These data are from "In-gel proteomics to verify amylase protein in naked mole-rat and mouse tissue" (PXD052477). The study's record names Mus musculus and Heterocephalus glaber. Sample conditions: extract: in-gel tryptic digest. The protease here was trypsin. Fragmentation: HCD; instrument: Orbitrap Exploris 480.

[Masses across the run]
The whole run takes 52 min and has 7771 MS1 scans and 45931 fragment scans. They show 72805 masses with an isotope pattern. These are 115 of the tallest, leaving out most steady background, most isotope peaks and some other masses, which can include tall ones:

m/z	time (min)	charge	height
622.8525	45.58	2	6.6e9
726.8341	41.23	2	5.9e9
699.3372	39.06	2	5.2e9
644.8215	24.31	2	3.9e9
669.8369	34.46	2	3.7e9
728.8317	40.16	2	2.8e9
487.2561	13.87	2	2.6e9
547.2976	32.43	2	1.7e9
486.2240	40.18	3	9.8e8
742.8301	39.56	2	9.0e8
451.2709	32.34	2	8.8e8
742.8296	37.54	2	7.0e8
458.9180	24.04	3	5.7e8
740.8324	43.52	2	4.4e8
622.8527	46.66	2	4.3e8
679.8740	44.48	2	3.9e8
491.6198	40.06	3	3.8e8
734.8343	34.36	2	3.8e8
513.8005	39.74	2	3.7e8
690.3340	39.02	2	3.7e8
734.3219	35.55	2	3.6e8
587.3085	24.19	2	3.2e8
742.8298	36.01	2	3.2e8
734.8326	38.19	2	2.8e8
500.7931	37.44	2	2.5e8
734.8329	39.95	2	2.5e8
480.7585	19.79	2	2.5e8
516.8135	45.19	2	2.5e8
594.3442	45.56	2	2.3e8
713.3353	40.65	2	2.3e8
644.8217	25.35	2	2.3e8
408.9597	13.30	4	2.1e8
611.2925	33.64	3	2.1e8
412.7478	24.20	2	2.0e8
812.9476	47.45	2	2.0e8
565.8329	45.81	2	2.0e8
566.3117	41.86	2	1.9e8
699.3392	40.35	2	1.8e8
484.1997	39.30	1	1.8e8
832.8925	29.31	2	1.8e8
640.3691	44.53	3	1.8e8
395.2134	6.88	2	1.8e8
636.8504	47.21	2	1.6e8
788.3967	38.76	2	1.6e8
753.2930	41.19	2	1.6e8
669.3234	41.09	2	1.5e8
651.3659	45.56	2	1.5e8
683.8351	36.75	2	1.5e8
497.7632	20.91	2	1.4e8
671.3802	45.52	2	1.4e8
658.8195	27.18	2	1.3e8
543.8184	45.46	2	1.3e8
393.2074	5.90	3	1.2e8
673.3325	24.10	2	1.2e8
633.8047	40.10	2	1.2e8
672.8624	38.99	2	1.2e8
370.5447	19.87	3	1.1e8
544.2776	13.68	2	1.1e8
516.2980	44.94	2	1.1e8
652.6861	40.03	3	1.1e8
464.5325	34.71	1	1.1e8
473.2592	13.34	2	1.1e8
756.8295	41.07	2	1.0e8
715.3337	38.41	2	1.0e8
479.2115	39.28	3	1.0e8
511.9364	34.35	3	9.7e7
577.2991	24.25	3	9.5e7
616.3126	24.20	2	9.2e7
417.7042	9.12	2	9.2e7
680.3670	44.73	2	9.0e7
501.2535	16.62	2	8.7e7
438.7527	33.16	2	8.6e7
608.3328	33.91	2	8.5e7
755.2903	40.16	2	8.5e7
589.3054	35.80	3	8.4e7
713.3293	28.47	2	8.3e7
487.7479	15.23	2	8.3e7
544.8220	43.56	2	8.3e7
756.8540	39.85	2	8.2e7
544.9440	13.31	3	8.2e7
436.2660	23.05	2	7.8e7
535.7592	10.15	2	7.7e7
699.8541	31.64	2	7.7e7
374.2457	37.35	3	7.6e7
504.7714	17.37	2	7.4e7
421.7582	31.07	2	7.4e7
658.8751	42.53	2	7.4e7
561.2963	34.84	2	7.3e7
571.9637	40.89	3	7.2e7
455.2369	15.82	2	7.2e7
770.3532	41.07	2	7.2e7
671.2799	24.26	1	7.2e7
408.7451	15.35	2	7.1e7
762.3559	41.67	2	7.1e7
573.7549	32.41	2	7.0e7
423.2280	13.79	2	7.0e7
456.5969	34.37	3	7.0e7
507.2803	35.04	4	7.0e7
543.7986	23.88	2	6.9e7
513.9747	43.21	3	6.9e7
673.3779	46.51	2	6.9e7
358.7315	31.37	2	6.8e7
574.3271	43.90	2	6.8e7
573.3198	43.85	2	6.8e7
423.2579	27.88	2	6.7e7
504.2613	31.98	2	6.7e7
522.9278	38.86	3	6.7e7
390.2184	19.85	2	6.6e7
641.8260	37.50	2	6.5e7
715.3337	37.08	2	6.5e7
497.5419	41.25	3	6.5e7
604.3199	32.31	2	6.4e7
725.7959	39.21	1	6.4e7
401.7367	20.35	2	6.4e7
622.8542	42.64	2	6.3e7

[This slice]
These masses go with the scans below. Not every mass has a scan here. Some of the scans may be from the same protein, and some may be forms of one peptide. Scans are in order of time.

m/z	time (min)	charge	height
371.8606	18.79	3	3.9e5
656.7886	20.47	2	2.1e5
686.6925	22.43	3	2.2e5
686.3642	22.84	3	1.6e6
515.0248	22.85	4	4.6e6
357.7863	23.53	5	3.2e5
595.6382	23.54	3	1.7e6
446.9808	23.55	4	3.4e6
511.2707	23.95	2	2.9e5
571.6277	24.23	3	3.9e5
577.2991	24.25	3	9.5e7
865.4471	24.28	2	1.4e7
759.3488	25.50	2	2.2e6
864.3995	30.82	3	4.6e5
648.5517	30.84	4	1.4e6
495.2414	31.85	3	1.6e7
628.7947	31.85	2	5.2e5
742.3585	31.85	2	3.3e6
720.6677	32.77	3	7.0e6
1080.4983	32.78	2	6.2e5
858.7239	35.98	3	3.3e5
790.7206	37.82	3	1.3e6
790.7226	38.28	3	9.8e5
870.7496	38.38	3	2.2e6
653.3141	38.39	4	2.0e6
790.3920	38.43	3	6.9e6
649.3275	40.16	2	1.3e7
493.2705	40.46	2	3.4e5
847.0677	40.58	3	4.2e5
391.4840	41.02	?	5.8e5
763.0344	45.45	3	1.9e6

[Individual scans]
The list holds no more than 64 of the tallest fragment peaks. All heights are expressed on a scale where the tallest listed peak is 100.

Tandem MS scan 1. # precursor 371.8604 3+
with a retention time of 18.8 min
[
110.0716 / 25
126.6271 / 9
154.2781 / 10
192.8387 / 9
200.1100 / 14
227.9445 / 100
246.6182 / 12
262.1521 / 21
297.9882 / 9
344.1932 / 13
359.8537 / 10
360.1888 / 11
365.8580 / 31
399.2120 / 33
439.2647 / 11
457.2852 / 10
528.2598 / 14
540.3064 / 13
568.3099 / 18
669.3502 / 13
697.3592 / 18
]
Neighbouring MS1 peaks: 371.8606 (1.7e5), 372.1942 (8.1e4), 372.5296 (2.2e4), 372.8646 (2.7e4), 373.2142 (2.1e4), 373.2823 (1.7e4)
Proposed sequence: ETKQVEHSR (prob. 60%); or something else (prob. 40%)
From: Leucine-rich repeat-containing protein 63 (GW7_16593, G5C1E7, Heterocephalus glaber), if the peptide is right
Peak annotations: 110.07 = H immonium, 200.11 = y3 2+, 262.15 = y2, 365.86 = precursor-H2O 3+, 399.21 = y3, 528.26 = y4, 568.31 = b5-H2O, 697.36 = b6-H2O

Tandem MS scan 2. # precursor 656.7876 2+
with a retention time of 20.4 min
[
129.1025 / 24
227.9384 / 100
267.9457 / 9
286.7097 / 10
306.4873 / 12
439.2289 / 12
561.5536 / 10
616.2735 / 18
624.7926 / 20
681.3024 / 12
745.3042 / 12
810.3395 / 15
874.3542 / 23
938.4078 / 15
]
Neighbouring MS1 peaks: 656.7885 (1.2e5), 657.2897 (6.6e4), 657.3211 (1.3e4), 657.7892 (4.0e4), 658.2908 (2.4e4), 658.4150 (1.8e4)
Proposed sequence: [-17.0265]-QAKQEMM[+15.9949]EYR (prob. 45%); or [-17.0265]-QAKQEM[+15.9949]MEYR (prob. 10%); or something else (prob. 45%)
The site of the modification is ambiguous.
From: Desmin (Des, A0AAX6Q466, Heterocephalus glaber), if the peptide is right
Peak annotations under the best match: 439.23 = b4, 681.30 = b6-H2O, 745.30 = y5, 810.34 = y6-CH4SO, 874.35 = y6, 938.41 = y7-CH4SO

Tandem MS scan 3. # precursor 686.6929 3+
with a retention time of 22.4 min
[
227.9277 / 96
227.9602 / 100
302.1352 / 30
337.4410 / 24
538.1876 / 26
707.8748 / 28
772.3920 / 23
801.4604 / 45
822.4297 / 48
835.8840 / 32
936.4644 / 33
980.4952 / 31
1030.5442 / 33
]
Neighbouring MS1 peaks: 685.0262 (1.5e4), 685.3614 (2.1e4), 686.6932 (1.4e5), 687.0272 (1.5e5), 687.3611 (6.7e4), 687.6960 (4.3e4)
Proposed sequence: VSDLTQAANKNN[+0.9840]DALRQAK (prob. 80%); or something else (prob. 20%)
From: Desmin (Des, A0AAX6Q466, Heterocephalus glaber), if the peptide is right
Peak annotations: 302.14 = b3, 707.87 = y13 2+, 801.46 = y7, 822.43 = y15 2+

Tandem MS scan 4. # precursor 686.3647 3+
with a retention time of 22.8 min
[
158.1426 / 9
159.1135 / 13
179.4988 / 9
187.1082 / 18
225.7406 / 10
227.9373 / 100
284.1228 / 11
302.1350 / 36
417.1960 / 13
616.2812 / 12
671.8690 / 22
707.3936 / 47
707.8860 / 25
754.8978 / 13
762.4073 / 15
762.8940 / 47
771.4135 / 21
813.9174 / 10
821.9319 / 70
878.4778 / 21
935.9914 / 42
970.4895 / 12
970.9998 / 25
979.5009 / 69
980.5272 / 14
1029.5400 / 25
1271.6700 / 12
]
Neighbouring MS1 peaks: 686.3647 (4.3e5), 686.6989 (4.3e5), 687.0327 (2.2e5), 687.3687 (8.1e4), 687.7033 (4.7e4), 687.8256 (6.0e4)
Proposed sequence: VSDLTQAANKNNDALRQAK (prob. 99%)
From: Desmin (Des, A0AAX6Q466, Heterocephalus glaber)
Peak annotations: 159.11 = a2, 187.11 = b2, 284.12 = b3-H2O, 302.14 = b3, 417.20 = SDLT internal, 671.87 = y12 2+, 707.39 = y13 2+, 762.41 = y14-H2O 2+, 762.89 = y14-NH3 2+, 771.41 = y14 2+, 821.93 = y15 2+, 878.48 = y16 2+, 935.99 = y17 2+, 970.49 = y18-H2O 2+, 971.00 = y18-NH3 2+, 979.50 = y18 2+, 1029.54 = y9, 1271.67 = y11

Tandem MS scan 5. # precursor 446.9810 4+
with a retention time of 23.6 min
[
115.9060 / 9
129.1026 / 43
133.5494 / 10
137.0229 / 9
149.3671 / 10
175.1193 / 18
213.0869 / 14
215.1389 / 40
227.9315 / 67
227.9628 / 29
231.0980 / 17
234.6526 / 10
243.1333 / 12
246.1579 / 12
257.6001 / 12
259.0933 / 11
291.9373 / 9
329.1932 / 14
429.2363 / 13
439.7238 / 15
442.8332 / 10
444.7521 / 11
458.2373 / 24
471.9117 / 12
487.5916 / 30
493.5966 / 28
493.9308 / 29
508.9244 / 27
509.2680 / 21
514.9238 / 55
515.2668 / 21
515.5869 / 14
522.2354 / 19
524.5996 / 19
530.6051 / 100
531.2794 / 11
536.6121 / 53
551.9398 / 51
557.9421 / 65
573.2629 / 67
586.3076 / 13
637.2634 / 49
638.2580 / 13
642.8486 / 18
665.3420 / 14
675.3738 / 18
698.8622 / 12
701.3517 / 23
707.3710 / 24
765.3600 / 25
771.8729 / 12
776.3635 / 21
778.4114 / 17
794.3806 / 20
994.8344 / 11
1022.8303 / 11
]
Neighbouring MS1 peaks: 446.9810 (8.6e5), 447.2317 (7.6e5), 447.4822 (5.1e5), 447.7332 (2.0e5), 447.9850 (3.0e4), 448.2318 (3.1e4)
Proposed sequence: LEEEIRHLKDEM[+15.9949]AR (prob. 99%)
From: Desmin (Des, A0AAX6Q466, Heterocephalus glaber)
Peak annotations: 175.12 = y1, 215.14 = a2, 243.13 = b2, 246.16 = y2, 329.19 = y3-CH4SO, 439.72 = y7 2+, 458.24 = y4-CH4SO, 471.91 = y11 3+, 514.92 = y12 3+, 522.24 = y4, 557.94 = y13 3+, 573.26 = y5-CH4SO, 586.31 = y9 2+, 637.26 = y5, 642.85 = y10 2+, 675.37 = y11-CH4SO 2+, 698.86 = y11-NH3 2+, 707.37 = y11 2+, 765.36 = y6

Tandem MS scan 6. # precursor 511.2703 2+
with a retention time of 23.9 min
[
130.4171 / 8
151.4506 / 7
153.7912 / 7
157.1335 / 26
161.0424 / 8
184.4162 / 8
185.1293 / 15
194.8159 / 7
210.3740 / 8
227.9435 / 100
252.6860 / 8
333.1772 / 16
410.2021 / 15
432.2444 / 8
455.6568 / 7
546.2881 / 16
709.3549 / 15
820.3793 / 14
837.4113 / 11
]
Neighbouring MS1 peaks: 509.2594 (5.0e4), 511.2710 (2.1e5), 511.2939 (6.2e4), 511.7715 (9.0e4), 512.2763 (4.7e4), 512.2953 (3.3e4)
Proposed sequence: ALQYNVGEK (prob. 99%)
From: Presequence protease, mitochondrial (Pitrm1, A0AAX6PLX2, Heterocephalus glaber)
Peak annotations: 157.13 = a2, 185.13 = b2, 333.18 = y3, 410.20 = y7-H2O 2+, 432.24 = y4, 546.29 = y5, 709.35 = y6, 820.38 = y7-NH3, 837.41 = y7

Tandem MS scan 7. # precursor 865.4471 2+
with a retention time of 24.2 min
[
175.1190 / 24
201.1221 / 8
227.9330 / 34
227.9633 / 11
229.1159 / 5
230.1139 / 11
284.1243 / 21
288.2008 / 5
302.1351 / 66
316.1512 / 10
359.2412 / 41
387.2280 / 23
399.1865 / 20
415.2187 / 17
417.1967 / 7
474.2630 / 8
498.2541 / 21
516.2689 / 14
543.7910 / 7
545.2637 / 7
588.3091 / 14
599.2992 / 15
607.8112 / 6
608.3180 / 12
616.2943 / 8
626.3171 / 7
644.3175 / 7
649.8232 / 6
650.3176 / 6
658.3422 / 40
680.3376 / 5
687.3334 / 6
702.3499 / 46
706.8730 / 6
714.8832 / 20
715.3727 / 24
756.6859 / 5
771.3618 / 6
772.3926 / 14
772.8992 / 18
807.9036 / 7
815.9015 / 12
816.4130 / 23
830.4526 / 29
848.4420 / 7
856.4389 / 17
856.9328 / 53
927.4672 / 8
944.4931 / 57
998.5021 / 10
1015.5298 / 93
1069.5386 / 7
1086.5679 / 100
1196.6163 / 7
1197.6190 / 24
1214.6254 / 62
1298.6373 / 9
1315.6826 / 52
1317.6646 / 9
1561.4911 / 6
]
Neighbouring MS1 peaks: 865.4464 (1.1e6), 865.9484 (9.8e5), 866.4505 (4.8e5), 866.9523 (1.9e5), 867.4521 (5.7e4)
Relative to scan 4, this peptide measures about 327.19 Da lighter. Recurring here: scan 4's b3. Shifted by that mass, divided by the ion's charge: scan 4's y9 to 702.35 (y6 here), y11 to 944.49 (y8 here), y13 2+ to 543.79 (y10 2+ here), y14 2+ to 607.81 (y11 2+ here), y15 2+ to 658.34 (y12 2+ here).
Proposed sequence: VSDLTQAANKNNDALR (prob. 99%)
From: Desmin (Des, A0AAX6Q466, Heterocephalus glaber)
Peak annotations: 175.12 = y1, 230.11 = TQ internal, 284.12 = b3-H2O, 288.20 = y2, 302.14 = b3, 316.15 = SDL internal, 359.24 = y3, 415.22 = b4, 417.20 = SDLT internal, 474.26 = y4, 498.25 = b5-H2O, 516.27 = b5, 543.79 = y10 2+, 588.31 = y5, 599.30 = y11-NH3 2+, 607.81 = y11 2+, 626.32 = b6-H2O, 644.32 = b6, 649.82 = y12-NH3 2+, 658.34 = y12 2+, 702.35 = y6, 714.88 = y13 2+, 715.37 = b7, 772.39 = y14 2+, 772.90 = y14 2+ M+1, 815.90 = y15 2+, 830.45 = y7, 856.44 = precursor-H2O 2+, 856.93 = precursor-NH3 2+, 927.47 = y8-NH3, 944.49 = y8, 998.50 = y9-NH3, 1015.53 = y9, 1069.54 = y10-NH3, 1086.57 = y10, 1196.62 = y11-H2O, 1197.62 = y11-NH3, 1214.63 = y11, 1298.64 = y12-NH3, 1315.68 = y12

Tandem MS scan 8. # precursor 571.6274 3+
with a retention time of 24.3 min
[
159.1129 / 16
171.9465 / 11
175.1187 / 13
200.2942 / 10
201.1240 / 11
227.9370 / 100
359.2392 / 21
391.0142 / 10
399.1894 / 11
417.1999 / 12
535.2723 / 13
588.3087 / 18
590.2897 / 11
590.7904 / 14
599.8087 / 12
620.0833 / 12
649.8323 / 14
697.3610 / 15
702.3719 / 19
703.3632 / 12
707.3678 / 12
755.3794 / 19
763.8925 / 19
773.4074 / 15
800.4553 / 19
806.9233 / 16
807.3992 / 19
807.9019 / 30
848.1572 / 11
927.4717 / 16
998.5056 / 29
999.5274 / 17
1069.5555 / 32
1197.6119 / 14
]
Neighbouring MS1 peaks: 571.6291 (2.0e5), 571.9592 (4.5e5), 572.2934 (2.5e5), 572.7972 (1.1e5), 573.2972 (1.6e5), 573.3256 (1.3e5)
Proposed sequence: VSDLTQAAN[-17.0265]KNNDALR (prob. 35%); or VSDLTQAANKN[-17.0265]NDALR (prob. 35%); or VSDLTQAANKNN[-17.0265]DALR (prob. 5%); or something else (prob. 25%)
The site of the modification is ambiguous.
From: Desmin (Des, A0AAX6Q466, Heterocephalus glaber), if the peptide is right
Peak annotations under the best match: 159.11 = a2, 175.12 = y1, 359.24 = y3, 417.20 = SDLT internal, 535.27 = y10 2+, 588.31 = y5, 590.29 = y11-H2O 2+, 590.79 = y11-NH3 2+, 649.83 = y12 2+, 697.36 = b7-H2O, 755.38 = y14-NH3 2+, 763.89 = y14 2+, 807.40 = y15 2+, 807.90 = y15 2+ M+1, 927.47 = y8, 998.51 = y9, 1069.56 = y10, 1197.61 = y11

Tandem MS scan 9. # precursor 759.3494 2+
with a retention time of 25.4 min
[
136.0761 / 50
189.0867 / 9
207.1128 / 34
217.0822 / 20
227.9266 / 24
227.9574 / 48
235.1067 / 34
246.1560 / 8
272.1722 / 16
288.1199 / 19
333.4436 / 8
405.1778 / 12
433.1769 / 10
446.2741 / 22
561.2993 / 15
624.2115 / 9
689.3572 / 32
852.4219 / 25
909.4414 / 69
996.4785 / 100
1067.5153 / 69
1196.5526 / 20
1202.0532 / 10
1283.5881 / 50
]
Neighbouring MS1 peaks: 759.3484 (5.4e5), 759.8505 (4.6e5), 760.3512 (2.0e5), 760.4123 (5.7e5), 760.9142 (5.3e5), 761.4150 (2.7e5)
Proposed sequence: YASEASGYQDSIAR (prob. 99%)
From: Desmin (Des, A0AAX6Q466, Heterocephalus glaber)
Peak annotations: 136.08 = Y immonium, 189.09 = SE-CO internal, 207.11 = a2, 217.08 = SE internal, 235.11 = b2, 246.16 = y2, 288.12 = ASE internal, 433.18 = b4-H2O, 446.27 = y4, 561.30 = y5, 689.36 = y6, 852.42 = y7, 909.44 = y8, 996.48 = y9, 1067.52 = y10, 1196.55 = y11, 1283.59 = y12

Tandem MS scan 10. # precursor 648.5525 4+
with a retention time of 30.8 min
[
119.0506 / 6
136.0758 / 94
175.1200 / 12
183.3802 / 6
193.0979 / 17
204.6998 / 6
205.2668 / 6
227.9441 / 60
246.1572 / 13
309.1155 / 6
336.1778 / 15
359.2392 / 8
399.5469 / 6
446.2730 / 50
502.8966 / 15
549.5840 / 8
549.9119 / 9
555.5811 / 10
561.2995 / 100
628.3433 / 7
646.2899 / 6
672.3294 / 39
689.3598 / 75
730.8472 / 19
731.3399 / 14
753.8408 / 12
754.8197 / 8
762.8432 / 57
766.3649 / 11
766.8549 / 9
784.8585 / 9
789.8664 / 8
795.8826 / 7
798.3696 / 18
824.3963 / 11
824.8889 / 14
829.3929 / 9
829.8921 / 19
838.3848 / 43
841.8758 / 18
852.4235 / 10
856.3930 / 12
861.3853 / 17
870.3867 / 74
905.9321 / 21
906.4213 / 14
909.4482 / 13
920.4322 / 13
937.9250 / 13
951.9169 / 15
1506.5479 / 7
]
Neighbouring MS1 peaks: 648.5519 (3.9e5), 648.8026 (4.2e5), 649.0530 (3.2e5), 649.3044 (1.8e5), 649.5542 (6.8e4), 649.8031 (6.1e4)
Relative to scan 9, this peptide measures about 1073.50 Da heavier. Recurring here: scan 9's y2, y4, y5, y6, y7 and y8.
Proposed sequence: QM[+15.9949]RELEDRYASEASGYQDSIAR (prob. 90%)
From: Desmin (Des, A0AAX6Q466, Heterocephalus glaber)
Peak annotations: 136.08 = Y immonium, 175.12 = y1, 246.16 = y2, 336.18 = y6-H2O 2+, 359.24 = y3, 446.27 = y4, 561.30 = y5, 646.29 = b10-NH3 2+, 672.33 = y6-NH3, 689.36 = y6, 753.84 = b12-H2O 2+, 762.84 = b12 2+, 798.37 = b13 2+, 841.88 = b14 2+, 852.42 = y7, 861.39 = b15-H2O 2+, 870.39 = b15 2+, 909.45 = y8, 951.92 = b16 2+

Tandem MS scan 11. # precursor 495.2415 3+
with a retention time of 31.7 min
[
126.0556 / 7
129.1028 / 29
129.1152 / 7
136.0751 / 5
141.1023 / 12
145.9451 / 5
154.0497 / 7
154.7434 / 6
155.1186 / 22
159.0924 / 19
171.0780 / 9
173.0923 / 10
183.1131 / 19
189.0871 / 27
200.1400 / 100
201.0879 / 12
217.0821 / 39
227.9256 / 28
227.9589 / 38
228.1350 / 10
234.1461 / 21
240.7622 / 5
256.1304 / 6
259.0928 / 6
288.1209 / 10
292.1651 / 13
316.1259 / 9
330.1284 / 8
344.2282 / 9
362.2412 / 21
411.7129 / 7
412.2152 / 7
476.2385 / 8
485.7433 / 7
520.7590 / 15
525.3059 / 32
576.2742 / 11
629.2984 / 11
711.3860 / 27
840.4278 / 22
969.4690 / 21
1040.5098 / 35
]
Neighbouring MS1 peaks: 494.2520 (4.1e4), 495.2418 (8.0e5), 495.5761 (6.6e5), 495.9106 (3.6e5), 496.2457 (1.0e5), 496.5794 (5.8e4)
Proposed sequence: NISEAEEWYKSK (prob. 99%)
From: Desmin (Des, A0AAX6Q466, Heterocephalus glaber)
Peak annotations: 129.10 = y1-H2O, 136.08 = Y immonium, 159.09 = W immonium, 173.09 = EA-CO internal, 189.09 = SE-CO internal, 200.14 = a2, 201.09 = EA internal, 217.08 = SE internal, 228.14 = b2, 234.15 = y2, 259.09 = EE internal, 288.12 = SEA internal, 292.17 = YK internal, 330.13 = EAE internal, 344.23 = y3-H2O, 362.24 = y3, 411.71 = y6-H2O 2+, 412.22 = y6-H2O 2+ M+1, 476.24 = y7-H2O 2+, 520.76 = y8 2+, 525.31 = y4, 576.27 = y9-H2O 2+, 711.39 = y5, 840.43 = y6, 969.47 = y7, 1040.51 = y8

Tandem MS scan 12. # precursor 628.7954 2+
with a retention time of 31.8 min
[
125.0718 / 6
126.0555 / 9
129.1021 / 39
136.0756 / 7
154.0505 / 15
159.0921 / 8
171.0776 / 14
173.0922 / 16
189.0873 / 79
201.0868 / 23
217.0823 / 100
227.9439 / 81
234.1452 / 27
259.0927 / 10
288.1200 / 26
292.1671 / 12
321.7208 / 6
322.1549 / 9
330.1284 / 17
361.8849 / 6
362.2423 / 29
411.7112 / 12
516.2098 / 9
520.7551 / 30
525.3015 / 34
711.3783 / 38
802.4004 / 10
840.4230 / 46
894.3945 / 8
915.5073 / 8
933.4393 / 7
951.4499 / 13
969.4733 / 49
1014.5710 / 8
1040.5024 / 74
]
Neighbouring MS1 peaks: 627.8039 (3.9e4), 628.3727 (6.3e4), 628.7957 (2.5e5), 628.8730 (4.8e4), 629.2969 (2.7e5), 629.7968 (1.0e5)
Against scan 11, this peptide measures about 227.13 Da lighter. The two peak together, so the shorter may have broken off the longer in the ion source. Shared peaks include scan 11's y2, y3, y4, y5, y6, y7, y8 and y8 2+.
Proposed sequence: SEAEEWYKSK (prob. 99%)
From: Desmin (Des, A0AAX6Q466, Heterocephalus glaber)
Peak annotations: 129.10 = y1-H2O, 136.08 = Y immonium, 159.09 = W immonium, 173.09 = EA-CO internal, 189.09 = a2, 201.09 = EA internal, 217.08 = b2, 234.15 = y2, 259.09 = EE internal, 288.12 = b3, 292.17 = YK internal, 330.13 = EAE internal, 362.24 = y3, 411.71 = y6-H2O 2+, 516.21 = AEEW internal, 520.76 = y8 2+, 525.30 = y4, 711.38 = y5, 840.42 = y6, 951.45 = y7-H2O, 969.47 = y7, 1040.50 = y8

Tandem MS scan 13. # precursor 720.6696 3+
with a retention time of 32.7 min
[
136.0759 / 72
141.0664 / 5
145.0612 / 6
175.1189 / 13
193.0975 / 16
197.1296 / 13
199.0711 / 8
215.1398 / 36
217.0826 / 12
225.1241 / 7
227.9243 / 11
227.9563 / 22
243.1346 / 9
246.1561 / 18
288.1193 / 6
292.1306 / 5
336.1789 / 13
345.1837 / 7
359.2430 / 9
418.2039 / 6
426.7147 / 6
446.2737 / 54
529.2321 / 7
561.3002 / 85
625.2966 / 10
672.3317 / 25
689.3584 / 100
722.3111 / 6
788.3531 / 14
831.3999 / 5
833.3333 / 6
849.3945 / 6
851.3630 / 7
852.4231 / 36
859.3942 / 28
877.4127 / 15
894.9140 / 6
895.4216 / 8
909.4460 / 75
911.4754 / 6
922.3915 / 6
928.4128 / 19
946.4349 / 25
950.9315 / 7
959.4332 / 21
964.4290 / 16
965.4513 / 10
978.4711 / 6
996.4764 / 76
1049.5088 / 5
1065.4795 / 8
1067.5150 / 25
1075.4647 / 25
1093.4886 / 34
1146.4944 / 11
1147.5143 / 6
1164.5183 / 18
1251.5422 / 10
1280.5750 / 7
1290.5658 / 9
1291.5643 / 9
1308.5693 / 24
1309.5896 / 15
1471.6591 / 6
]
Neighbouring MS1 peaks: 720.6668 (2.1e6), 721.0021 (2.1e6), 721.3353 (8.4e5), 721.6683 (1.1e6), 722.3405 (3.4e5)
Against scan 9, the neutral mass is about 642.30 Da heavier. Recurring here: scan 9's y2, y4, y5, y6, y7, y8, y9 and y10. Shifted by that mass: that scan's b2 to 877.41 (b7 here).
Proposed sequence: ELEDRYASEASGYQDSIAR (prob. 99%)
From: Desmin (Des, A0AAX6Q466, Heterocephalus glaber)
Peak annotations: 136.08 = Y immonium, 145.06 = SG internal, 175.12 = y1, 199.07 = SE-H2O internal, 215.14 = a2, 217.08 = SE internal, 225.12 = b2-H2O, 243.13 = b2, 246.16 = y2, 288.12 = ASE internal, 292.13 = YQ internal, 336.18 = y6-H2O 2+, 345.18 = y6 2+, 359.24 = y3, 418.20 = y7-NH3 2+, 426.71 = y7 2+, 446.27 = y4, 561.30 = y5, 625.30 = b5-H2O, 672.33 = y6-NH3, 689.36 = y6, 788.35 = b6-H2O, 852.42 = y7, 859.39 = b7-H2O, 877.41 = b7, 894.91 = y16 2+, 895.42 = y16 2+ M+1, 909.45 = y8, 946.43 = b8-H2O, 959.43 = y17 2+, 978.47 = y9-H2O, 996.48 = y9, 1049.51 = y10-H2O, 1067.52 = y10, 1075.46 = b9-H2O, 1093.49 = b9, 1164.52 = b10, 1251.54 = b11, 1280.58 = a12, 1290.57 = b12-H2O, 1291.56 = b12-H2O M+1, 1308.57 = b12

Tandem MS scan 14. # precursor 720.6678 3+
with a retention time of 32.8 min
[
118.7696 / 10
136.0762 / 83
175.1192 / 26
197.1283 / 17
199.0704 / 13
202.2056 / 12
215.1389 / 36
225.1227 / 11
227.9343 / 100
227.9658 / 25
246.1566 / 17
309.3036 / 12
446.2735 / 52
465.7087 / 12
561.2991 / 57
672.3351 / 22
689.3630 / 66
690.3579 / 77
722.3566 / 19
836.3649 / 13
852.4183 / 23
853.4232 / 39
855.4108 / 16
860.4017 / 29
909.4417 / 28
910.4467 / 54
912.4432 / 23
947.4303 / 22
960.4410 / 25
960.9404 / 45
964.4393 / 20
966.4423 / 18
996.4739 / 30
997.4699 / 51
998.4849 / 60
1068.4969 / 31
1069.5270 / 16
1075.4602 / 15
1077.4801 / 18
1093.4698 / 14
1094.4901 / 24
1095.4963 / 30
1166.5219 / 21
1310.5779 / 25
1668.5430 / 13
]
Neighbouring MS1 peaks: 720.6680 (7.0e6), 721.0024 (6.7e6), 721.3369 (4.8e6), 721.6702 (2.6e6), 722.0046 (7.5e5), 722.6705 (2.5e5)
The same precursor as scan 13 and at about the same time. Recurring here: that scan's y1, y2, y4, y5, y6, y7, y8 and y9.
Proposed sequence: ELEDRYASEASGYQDSIAR (prob. 99%)
From: Desmin (Des, A0AAX6Q466, Heterocephalus glaber)
Peak annotations: 136.08 = Y immonium, 175.12 = y1, 215.14 = a2, 225.12 = b2-H2O, 246.16 = y2, 446.27 = y4, 561.30 = y5, 672.34 = y6-NH3, 689.36 = y6, 852.42 = y7, 909.44 = y8, 964.44 = b8, 996.47 = y9, 1075.46 = b9-H2O, 1093.47 = b9

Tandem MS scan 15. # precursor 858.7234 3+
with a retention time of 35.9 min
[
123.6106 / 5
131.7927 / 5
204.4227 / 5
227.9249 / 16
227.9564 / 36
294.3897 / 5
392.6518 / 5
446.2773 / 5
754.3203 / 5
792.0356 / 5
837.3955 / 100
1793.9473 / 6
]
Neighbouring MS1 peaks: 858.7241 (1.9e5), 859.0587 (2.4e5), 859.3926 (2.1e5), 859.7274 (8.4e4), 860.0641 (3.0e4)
Proposed sequence: [-17.0265]-QM[+15.9949]RELEDRYASEASGYQDSIAR (prob. 60%); or something else (prob. 40%)
From: Desmin (Des, A0AAX6Q466, Heterocephalus glaber), if the peptide is right
Peak annotations: 446.28 = y4, 754.32 = b12 2+, 837.40 = y15 2+

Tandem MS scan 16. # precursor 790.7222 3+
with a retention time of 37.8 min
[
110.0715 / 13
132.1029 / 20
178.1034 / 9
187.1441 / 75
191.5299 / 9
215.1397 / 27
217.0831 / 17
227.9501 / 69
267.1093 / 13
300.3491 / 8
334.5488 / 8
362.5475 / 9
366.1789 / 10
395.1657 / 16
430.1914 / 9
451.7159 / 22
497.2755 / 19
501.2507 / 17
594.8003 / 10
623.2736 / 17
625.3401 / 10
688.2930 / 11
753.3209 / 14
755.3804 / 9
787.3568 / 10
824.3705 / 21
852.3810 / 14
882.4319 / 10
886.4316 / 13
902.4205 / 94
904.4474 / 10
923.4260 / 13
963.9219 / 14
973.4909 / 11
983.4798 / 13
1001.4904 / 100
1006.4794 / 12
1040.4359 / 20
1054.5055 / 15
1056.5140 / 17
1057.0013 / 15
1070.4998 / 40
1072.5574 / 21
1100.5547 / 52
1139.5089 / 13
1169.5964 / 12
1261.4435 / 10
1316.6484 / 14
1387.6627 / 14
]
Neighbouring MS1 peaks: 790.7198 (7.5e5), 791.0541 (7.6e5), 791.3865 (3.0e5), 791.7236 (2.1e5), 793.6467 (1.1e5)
Proposed sequence: TIETRDGEVVSEATQQ[+0.9840]QHEVL (prob. 45%); or TIETRDGEVVSEATQ[+0.9840]QQHEVL (prob. 45%); or TIETRDGEVVSEATQQQ[+0.9840]HEVL (prob. 10%)
The site of the modification is ambiguous.
From: Desmin (Des, A0AAX6Q466, Heterocephalus glaber)
Peak annotations under the best match: 110.07 = H immonium, 132.10 = y1, 187.14 = a2, 215.14 = b2, 217.08 = SE internal, 267.11 = HE internal, 366.18 = HEV internal, 395.17 = Q[+0.9840]QH internal, 430.19 = EATQ internal, 451.72 = b8 2+, 497.28 = y4, 501.25 = b9 2+, 625.34 = y5, 755.38 = b7-H2O, 882.43 = y7, 902.42 = b8, 983.48 = y8, 1001.49 = b9, 1054.51 = y9, 1070.50 = b19 2+, 1100.55 = b10, 1169.60 = b11-H2O, 1316.65 = b12, 1387.66 = b13

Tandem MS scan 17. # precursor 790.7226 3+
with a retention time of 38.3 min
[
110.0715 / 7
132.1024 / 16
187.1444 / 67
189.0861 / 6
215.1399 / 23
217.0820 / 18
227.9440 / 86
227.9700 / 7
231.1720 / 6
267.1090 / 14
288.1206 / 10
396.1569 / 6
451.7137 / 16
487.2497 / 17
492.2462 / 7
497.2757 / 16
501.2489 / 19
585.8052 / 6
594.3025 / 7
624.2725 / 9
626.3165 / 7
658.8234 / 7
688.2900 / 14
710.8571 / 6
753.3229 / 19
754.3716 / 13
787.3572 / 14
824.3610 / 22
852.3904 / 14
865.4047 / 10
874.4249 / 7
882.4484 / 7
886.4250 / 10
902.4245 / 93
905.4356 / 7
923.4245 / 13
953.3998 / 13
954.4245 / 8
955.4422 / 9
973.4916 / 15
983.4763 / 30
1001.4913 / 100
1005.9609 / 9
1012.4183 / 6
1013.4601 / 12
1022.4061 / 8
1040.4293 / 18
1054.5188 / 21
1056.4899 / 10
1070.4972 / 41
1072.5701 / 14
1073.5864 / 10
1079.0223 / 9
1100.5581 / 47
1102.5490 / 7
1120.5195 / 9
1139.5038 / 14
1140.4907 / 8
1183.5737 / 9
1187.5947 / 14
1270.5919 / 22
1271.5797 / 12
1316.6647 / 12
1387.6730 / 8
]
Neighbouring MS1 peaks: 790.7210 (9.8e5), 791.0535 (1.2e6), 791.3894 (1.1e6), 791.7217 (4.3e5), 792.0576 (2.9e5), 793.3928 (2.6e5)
Proposed sequence: TIETRDGEVVSEATQQQ[+0.9840]HEVL (prob. 95%); or TIETRDGEVVSEATQQ[+0.9840]QHEVL (prob. 5%)
The site of the modification is ambiguous.
From: Desmin (Des, A0AAX6Q466, Heterocephalus glaber)
Peak annotations under the best match: 110.07 = H immonium, 132.10 = y1, 187.14 = a2, 189.09 = SE-CO internal, 215.14 = b2, 217.08 = SE internal, 231.17 = y2, 267.11 = Q[+0.9840]H internal, 288.12 = SEA internal, 451.71 = b8 2+, 492.25 = y8 2+, 497.28 = y4, 501.25 = b9 2+, 594.30 = b11 2+, 626.32 = y5, 658.82 = b12 2+, 754.37 = y6, 865.40 = y7-NH3, 874.42 = a8, 882.45 = y7, 902.42 = b8, 973.49 = a9, 983.48 = y8, 1001.49 = b9, 1005.96 = b18 2+, 1054.52 = y9, 1070.50 = b19 2+, 1072.57 = a10, 1100.56 = b10, 1183.57 = y10, 1187.59 = b11, 1270.59 = y11, 1387.67 = b13

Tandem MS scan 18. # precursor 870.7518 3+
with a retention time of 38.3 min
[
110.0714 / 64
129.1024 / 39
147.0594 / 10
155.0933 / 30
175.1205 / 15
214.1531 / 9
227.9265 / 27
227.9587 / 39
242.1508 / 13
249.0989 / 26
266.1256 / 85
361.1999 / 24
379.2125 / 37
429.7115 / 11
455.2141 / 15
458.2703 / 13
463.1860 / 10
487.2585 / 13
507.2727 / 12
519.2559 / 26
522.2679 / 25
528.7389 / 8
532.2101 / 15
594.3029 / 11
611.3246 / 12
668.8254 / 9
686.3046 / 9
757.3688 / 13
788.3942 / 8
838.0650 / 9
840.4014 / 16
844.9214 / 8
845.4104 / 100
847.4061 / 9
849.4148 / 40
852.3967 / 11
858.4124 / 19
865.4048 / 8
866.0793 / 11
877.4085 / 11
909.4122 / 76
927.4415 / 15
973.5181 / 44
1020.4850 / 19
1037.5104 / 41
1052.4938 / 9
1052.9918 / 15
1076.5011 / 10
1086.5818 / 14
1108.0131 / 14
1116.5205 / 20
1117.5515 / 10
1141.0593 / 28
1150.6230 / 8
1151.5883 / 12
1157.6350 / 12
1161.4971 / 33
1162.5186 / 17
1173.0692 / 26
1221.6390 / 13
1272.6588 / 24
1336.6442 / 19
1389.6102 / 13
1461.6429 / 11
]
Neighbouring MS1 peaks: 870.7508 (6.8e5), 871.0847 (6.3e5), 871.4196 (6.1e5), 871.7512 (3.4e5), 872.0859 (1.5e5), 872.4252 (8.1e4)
Proposed sequence: HQIQSYTC[+57.0215]E[+14.0157]IDALKGTNDSLM[+15.9949]R (prob. 90%)
From: Desmin (Des, A0AAX6Q466, Heterocephalus glaber)
Peak annotations: 110.07 = H immonium, 175.12 = y1, 242.15 = QI internal, 249.10 = b2-NH3, 266.13 = b2, 361.20 = b3-H2O, 379.21 = b3, 429.71 = b7 2+, 455.21 = y8 2+, 463.19 = DSLM[+15.9949] internal, 487.26 = y9-CH4SO 2+, 507.27 = b4, 519.26 = y9 2+, 522.27 = y4, 532.21 = C[+57.0215]E[+14.0157]ID internal, 594.30 = b5, 611.32 = y11 2+, 668.83 = y12 2+, 686.30 = b11-H2O 2+, 757.37 = b6, 788.39 = y14-NH3 2+, 840.40 = b7-H2O, 845.41 = y8-CH4SO, 849.41 = precursor-CH4SO 3+, 852.40 = y7, 858.41 = b7, 909.41 = y8, 927.44 = y16 2+, 973.52 = y9-CH4SO, 1020.49 = y9-NH3, 1037.51 = y9, 1052.49 = y18 2+, 1052.99 = y18 2+ M+1, 1108.01 = y19-NH3 2+, 1116.52 = y19 2+, 1141.06 = y20-CH4SO 2+, 1157.64 = y11-CH4SO, 1161.50 = b9, 1173.07 = y20 2+, 1221.64 = y11, 1272.66 = y12-CH4SO, 1336.64 = y12, 1389.61 = b11

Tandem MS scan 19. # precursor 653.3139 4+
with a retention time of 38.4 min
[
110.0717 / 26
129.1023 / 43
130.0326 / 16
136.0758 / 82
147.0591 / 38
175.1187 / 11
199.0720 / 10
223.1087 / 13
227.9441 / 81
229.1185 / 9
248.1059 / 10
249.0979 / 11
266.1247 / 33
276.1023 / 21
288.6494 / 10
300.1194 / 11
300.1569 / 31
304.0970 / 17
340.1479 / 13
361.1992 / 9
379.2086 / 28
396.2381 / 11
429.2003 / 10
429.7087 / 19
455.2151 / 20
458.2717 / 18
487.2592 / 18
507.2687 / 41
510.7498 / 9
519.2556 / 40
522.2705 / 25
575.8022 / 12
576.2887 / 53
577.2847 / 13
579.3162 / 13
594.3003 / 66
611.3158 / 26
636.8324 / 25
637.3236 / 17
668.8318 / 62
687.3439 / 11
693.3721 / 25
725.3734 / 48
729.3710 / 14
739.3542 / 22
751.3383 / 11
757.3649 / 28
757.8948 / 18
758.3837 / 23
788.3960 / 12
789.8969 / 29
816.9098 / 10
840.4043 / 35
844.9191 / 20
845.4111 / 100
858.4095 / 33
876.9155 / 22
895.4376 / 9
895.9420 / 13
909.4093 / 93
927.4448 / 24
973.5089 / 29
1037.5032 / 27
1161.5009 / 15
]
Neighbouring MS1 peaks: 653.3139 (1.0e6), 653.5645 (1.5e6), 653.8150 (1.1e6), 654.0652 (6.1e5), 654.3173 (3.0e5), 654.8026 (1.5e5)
Same neutral mass as scan 18, at another charge and at about the same time. A modification may sit on another residue here, which would move the fragments between the two sites. The peaks in common include scan 18's y1, y4, y8, y9, y9 2+, y11 2+, y12 2+ and y16 2+.
Proposed sequence: HQIQSYTC[+71.0371]EIDALKGTNDSLM[+15.9949]R (prob. 90%)
From: Desmin (Des, A0AAX6Q466, Heterocephalus glaber)
Peak annotations: 110.07 = H immonium, 136.08 = Y immonium, 175.12 = y1, 229.12 = ID internal, 248.11 = TC[+71.0371]-CO internal, 249.10 = b2-NH3, 266.12 = b2, 276.10 = TC[+71.0371] internal, 288.65 = b5-H2O 2+, 300.16 = IDA internal, 304.10 = C[+71.0371]E internal, 361.20 = b3-H2O, 379.21 = b3, 429.20 = EIDA internal, 429.71 = b7 2+, 458.27 = y4-CH4SO, 487.26 = y9-CH4SO 2+, 507.27 = b4, 519.26 = y9 2+, 522.27 = y4, 575.80 = y10 2+, 576.29 = b5-H2O, 579.32 = y11-CH4SO 2+, 594.30 = b5, 611.32 = y11 2+, 636.83 = y12-CH4SO 2+, 668.83 = y12 2+, 687.34 = y6-CH4SO, 693.37 = y13-CH4SO 2+, 725.37 = y13 2+, 729.37 = a6, 739.35 = b6-H2O, 751.34 = y6, 757.36 = b6, 757.89 = y14-CH4SO 2+, 789.90 = y14 2+, 840.40 = b7-H2O, 844.92 = y15-CH4SO 2+, 845.41 = y8-CH4SO, 858.41 = b7, 876.92 = y15 2+, 895.44 = y16-CH4SO 2+, 895.94 = y16-CH4SO 2+ M+1, 909.41 = y8, 927.44 = y16 2+, 973.51 = y9-CH4SO, 1037.50 = y9, 1161.50 = b9

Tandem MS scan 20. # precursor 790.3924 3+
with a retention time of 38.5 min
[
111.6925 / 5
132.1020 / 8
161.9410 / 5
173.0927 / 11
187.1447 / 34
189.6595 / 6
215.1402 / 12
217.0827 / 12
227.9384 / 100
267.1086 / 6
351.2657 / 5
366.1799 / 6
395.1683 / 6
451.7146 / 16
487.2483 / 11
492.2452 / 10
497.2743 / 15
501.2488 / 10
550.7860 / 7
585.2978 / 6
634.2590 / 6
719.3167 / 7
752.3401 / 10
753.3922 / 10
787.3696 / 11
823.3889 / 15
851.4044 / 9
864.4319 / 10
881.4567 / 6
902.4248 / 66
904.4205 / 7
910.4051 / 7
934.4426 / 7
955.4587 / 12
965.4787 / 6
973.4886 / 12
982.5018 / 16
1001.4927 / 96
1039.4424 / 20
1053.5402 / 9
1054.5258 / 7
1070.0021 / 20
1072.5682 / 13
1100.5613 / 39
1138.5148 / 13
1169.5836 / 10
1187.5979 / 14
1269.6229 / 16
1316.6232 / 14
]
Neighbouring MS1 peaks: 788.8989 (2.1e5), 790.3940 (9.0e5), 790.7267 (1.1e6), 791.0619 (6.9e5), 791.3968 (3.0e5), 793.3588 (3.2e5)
Relative to scan 17, the neutral mass is about 0.99 Da lighter. Shared peaks include that scan's b8, b8 2+, b9, b9 2+, b10, b11, y1 and y4. Shifted by that mass, divided by the ion's charge: that scan's b19 2+ to 1070.00, y6 to 753.39, y7 to 881.46, y8 to 982.50, y9 to 1053.54.
Proposed sequence: TIETRDGEVVSEATQQQHEVL (prob. 99%)
From: Desmin (Des, A0AAX6Q466, Heterocephalus glaber)
Peak annotations: 132.10 = y1, 173.09 = AT internal, 187.14 = a2, 215.14 = b2, 217.08 = SE internal, 267.11 = HE internal, 366.18 = HEV internal, 395.17 = QHE internal, 451.71 = b8 2+, 492.25 = b9-H2O 2+, 497.27 = y4, 501.25 = b9 2+, 550.79 = b10 2+, 585.30 = b11-H2O 2+, 753.39 = y6, 864.43 = y7-NH3, 881.46 = y7, 902.42 = b8, 965.48 = y8-NH3, 982.50 = y8, 1001.49 = b9, 1053.54 = y9, 1070.00 = b19 2+, 1072.57 = a10, 1100.56 = b10, 1169.58 = b11-H2O, 1187.60 = b11, 1269.62 = y11, 1316.62 = b12

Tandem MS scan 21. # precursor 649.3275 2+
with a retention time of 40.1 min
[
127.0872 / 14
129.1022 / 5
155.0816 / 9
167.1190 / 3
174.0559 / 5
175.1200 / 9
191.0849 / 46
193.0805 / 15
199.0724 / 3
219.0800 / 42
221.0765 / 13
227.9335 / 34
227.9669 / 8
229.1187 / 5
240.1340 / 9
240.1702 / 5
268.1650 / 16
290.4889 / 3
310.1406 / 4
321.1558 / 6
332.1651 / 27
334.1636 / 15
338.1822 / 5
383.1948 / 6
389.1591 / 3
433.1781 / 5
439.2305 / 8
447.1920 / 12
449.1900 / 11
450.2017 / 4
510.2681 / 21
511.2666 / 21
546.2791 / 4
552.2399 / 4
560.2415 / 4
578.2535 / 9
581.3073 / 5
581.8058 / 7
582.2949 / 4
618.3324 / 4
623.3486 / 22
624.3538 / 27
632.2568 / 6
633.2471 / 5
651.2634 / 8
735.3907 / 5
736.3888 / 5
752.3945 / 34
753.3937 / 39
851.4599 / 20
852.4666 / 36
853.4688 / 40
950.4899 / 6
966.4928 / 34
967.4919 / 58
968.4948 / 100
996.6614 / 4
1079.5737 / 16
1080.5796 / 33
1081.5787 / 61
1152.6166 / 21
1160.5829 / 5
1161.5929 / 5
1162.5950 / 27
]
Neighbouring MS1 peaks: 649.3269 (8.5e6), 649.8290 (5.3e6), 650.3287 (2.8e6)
Proposed sequence: M[+15.9949]ALDVEIATYR (prob. 99%)
From: Desmin (Des, A0AAX6Q466, Heterocephalus glaber)
Peak annotations: 155.08 = b2-CH4SO, 175.12 = y1, 191.08 = a2, 219.08 = b2, 268.17 = b3-CH4SO, 321.16 = y2-NH3, 332.17 = b3, 338.18 = y2, 383.19 = b4-CH4SO, 439.23 = y3, 447.19 = b4, 510.27 = y4, 623.35 = y5, 752.39 = y6, 851.46 = y7, 966.49 = y8, 1079.57 = y9

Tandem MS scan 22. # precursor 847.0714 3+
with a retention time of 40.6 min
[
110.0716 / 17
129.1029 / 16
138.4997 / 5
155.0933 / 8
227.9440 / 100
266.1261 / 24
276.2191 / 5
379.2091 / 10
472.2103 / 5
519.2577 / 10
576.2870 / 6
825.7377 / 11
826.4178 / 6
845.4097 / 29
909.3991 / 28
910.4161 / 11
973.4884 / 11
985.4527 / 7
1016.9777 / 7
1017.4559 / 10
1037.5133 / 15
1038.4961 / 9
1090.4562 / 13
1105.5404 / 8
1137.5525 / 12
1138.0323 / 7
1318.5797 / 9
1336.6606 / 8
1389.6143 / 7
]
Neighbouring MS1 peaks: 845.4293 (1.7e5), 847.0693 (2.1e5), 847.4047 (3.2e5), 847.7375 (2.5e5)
Against scan 19, this peptide measures about 71.03 Da lighter. Shared peaks include scan 19's b2, b3, y8, y9 and y9 2+. Shifted by that mass: scan 19's b9 to 1090.46.
Proposed sequence: HQIQSYTCEIDALKGTNDSLM[+15.9949]R (prob. 90%)
From: Desmin (Des, A0AAX6Q466, Heterocephalus glaber)
Peak annotations: 110.07 = H immonium, 266.13 = b2, 379.21 = b3, 472.21 = b8-H2O 2+, 519.26 = y9 2+, 576.29 = b5-H2O, 825.74 = precursor-CH4SO 3+, 845.41 = y8-CH4SO, 909.40 = y8, 1016.98 = y18 2+, 1037.51 = y9, 1090.46 = b9, 1105.54 = y20-CH4SO 2+, 1137.55 = y20 2+, 1318.58 = b11, 1336.66 = y12, 1389.61 = b12

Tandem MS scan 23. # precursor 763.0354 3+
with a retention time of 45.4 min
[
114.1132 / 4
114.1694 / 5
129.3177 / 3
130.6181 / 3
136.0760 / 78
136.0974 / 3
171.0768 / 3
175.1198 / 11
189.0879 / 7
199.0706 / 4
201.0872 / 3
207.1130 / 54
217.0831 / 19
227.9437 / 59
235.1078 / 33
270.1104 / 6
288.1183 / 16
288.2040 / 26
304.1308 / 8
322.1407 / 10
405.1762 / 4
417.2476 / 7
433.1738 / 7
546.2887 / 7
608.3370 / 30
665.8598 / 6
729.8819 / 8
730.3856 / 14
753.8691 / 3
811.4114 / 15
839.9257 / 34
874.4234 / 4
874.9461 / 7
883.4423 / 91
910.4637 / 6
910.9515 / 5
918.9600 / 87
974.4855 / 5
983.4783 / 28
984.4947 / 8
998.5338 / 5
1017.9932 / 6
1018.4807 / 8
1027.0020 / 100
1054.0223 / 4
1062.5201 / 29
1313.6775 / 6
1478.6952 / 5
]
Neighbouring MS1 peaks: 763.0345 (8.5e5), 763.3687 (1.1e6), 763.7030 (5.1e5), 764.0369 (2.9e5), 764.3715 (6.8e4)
Proposed sequence: YASEASGYQDSIARLEEEIR (prob. 99%)
From: Desmin (Des, A0AAX6Q466, Heterocephalus glaber)
Peak annotations: 136.08 = Y immonium, 175.12 = y1, 189.09 = SE-CO internal, 199.07 = SE-H2O internal, 201.09 = EA internal, 207.11 = a2, 217.08 = SE internal, 235.11 = b2, 270.11 = ASE-H2O internal, 288.12 = ASE internal, 288.20 = y2, 304.13 = b3-H2O, 322.14 = b3, 417.25 = y3, 433.17 = b4-H2O, 546.29 = y4, 608.34 = y10 2+, 665.86 = y11 2+, 729.88 = y12 2+, 730.39 = y12 2+ M+1, 811.41 = y13 2+, 839.93 = y14 2+, 883.44 = y15 2+, 918.96 = y16 2+, 974.49 = y17-H2O 2+, 983.48 = y17 2+, 998.53 = y8-NH3, 1017.99 = y18-H2O 2+, 1018.48 = y18-NH3 2+, 1027.00 = y18 2+, 1062.52 = y19 2+, 1313.68 = y11-NH3

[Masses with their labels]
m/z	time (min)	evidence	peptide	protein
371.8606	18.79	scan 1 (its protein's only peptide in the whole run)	ETKQVEHSR (uncertain)	Leucine-rich repeat-containing protein 63 (G5C1E7), if the peptide is right (rests on one peptide)
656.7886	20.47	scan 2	[-17.0265]-QAKQEMM[+15.9949]EYR (only a guess)	Des, if the peptide is right
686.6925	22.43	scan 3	VSDLTQAANKNN[+0.9840]DALRQAK (uncertain)	Des, if the peptide is right
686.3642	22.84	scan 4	VSDLTQAANKNNDALRQAK	Des
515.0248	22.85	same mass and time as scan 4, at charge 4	VSDLTQAANKNNDALRQAK	Des
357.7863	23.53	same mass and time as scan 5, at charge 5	LEEEIRHLKDEM[+15.9949]AR	Des
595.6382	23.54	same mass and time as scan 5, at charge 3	LEEEIRHLKDEM[+15.9949]AR	Des
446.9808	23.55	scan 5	LEEEIRHLKDEM[+15.9949]AR	Des
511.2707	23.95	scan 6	ALQYNVGEK	Pitrm1
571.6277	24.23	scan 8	VSDLTQAAN[-17.0265]KNNDALR (only a guess)	Des, if the peptide is right
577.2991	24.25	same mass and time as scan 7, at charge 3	VSDLTQAANKNNDALR	Des
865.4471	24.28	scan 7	VSDLTQAANKNNDALR	Des
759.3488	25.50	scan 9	YASEASGYQDSIAR	Des
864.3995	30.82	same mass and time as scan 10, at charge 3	QM[+15.9949]RELEDRYASEASGYQDSIAR	Des
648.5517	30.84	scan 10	QM[+15.9949]RELEDRYASEASGYQDSIAR	Des
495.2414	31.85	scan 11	NISEAEEWYKSK	Des
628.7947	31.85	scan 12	SEAEEWYKSK	Des
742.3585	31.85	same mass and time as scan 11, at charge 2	NISEAEEWYKSK	Des
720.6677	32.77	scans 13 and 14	ELEDRYASEASGYQDSIAR	Des
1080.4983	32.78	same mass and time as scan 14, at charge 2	ELEDRYASEASGYQDSIAR	Des
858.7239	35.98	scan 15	[-17.0265]-QM[+15.9949]RELEDRYASEASGYQDSIAR (uncertain)	Des, if the peptide is right
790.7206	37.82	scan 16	TIETRDGEVVSEATQQ[+0.9840]QHEVL (site uncertain)	Des
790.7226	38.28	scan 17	TIETRDGEVVSEATQQQ[+0.9840]HEVL (site uncertain)	Des
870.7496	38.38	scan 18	HQIQSYTC[+57.0215]E[+14.0157]IDALKGTNDSLM[+15.9949]R	Des
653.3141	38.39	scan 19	HQIQSYTC[+71.0371]EIDALKGTNDSLM[+15.9949]R	Des
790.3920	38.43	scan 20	TIETRDGEVVSEATQQQHEVL	Des
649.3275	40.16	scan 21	M[+15.9949]ALDVEIATYR	Des
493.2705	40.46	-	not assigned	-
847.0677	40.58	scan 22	HQIQSYTCEIDALKGTNDSLM[+15.9949]R	Des
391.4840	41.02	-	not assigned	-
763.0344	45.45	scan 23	YASEASGYQDSIARLEEEIR	Des

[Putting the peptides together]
- Scans 4, 5, 7, 9, 10, 11, 12, 13, 14, 16, 17, 18, 19, 20, 21, 22 and 23: 12 peptides of Desmin (Des, A0AAX6Q466, Heterocephalus glaber). These scans cover residues 287-317, 325-382, 395-405 and 449-469 of its 469 residues. Scans 2, 3, 8 and 15 may belong here too.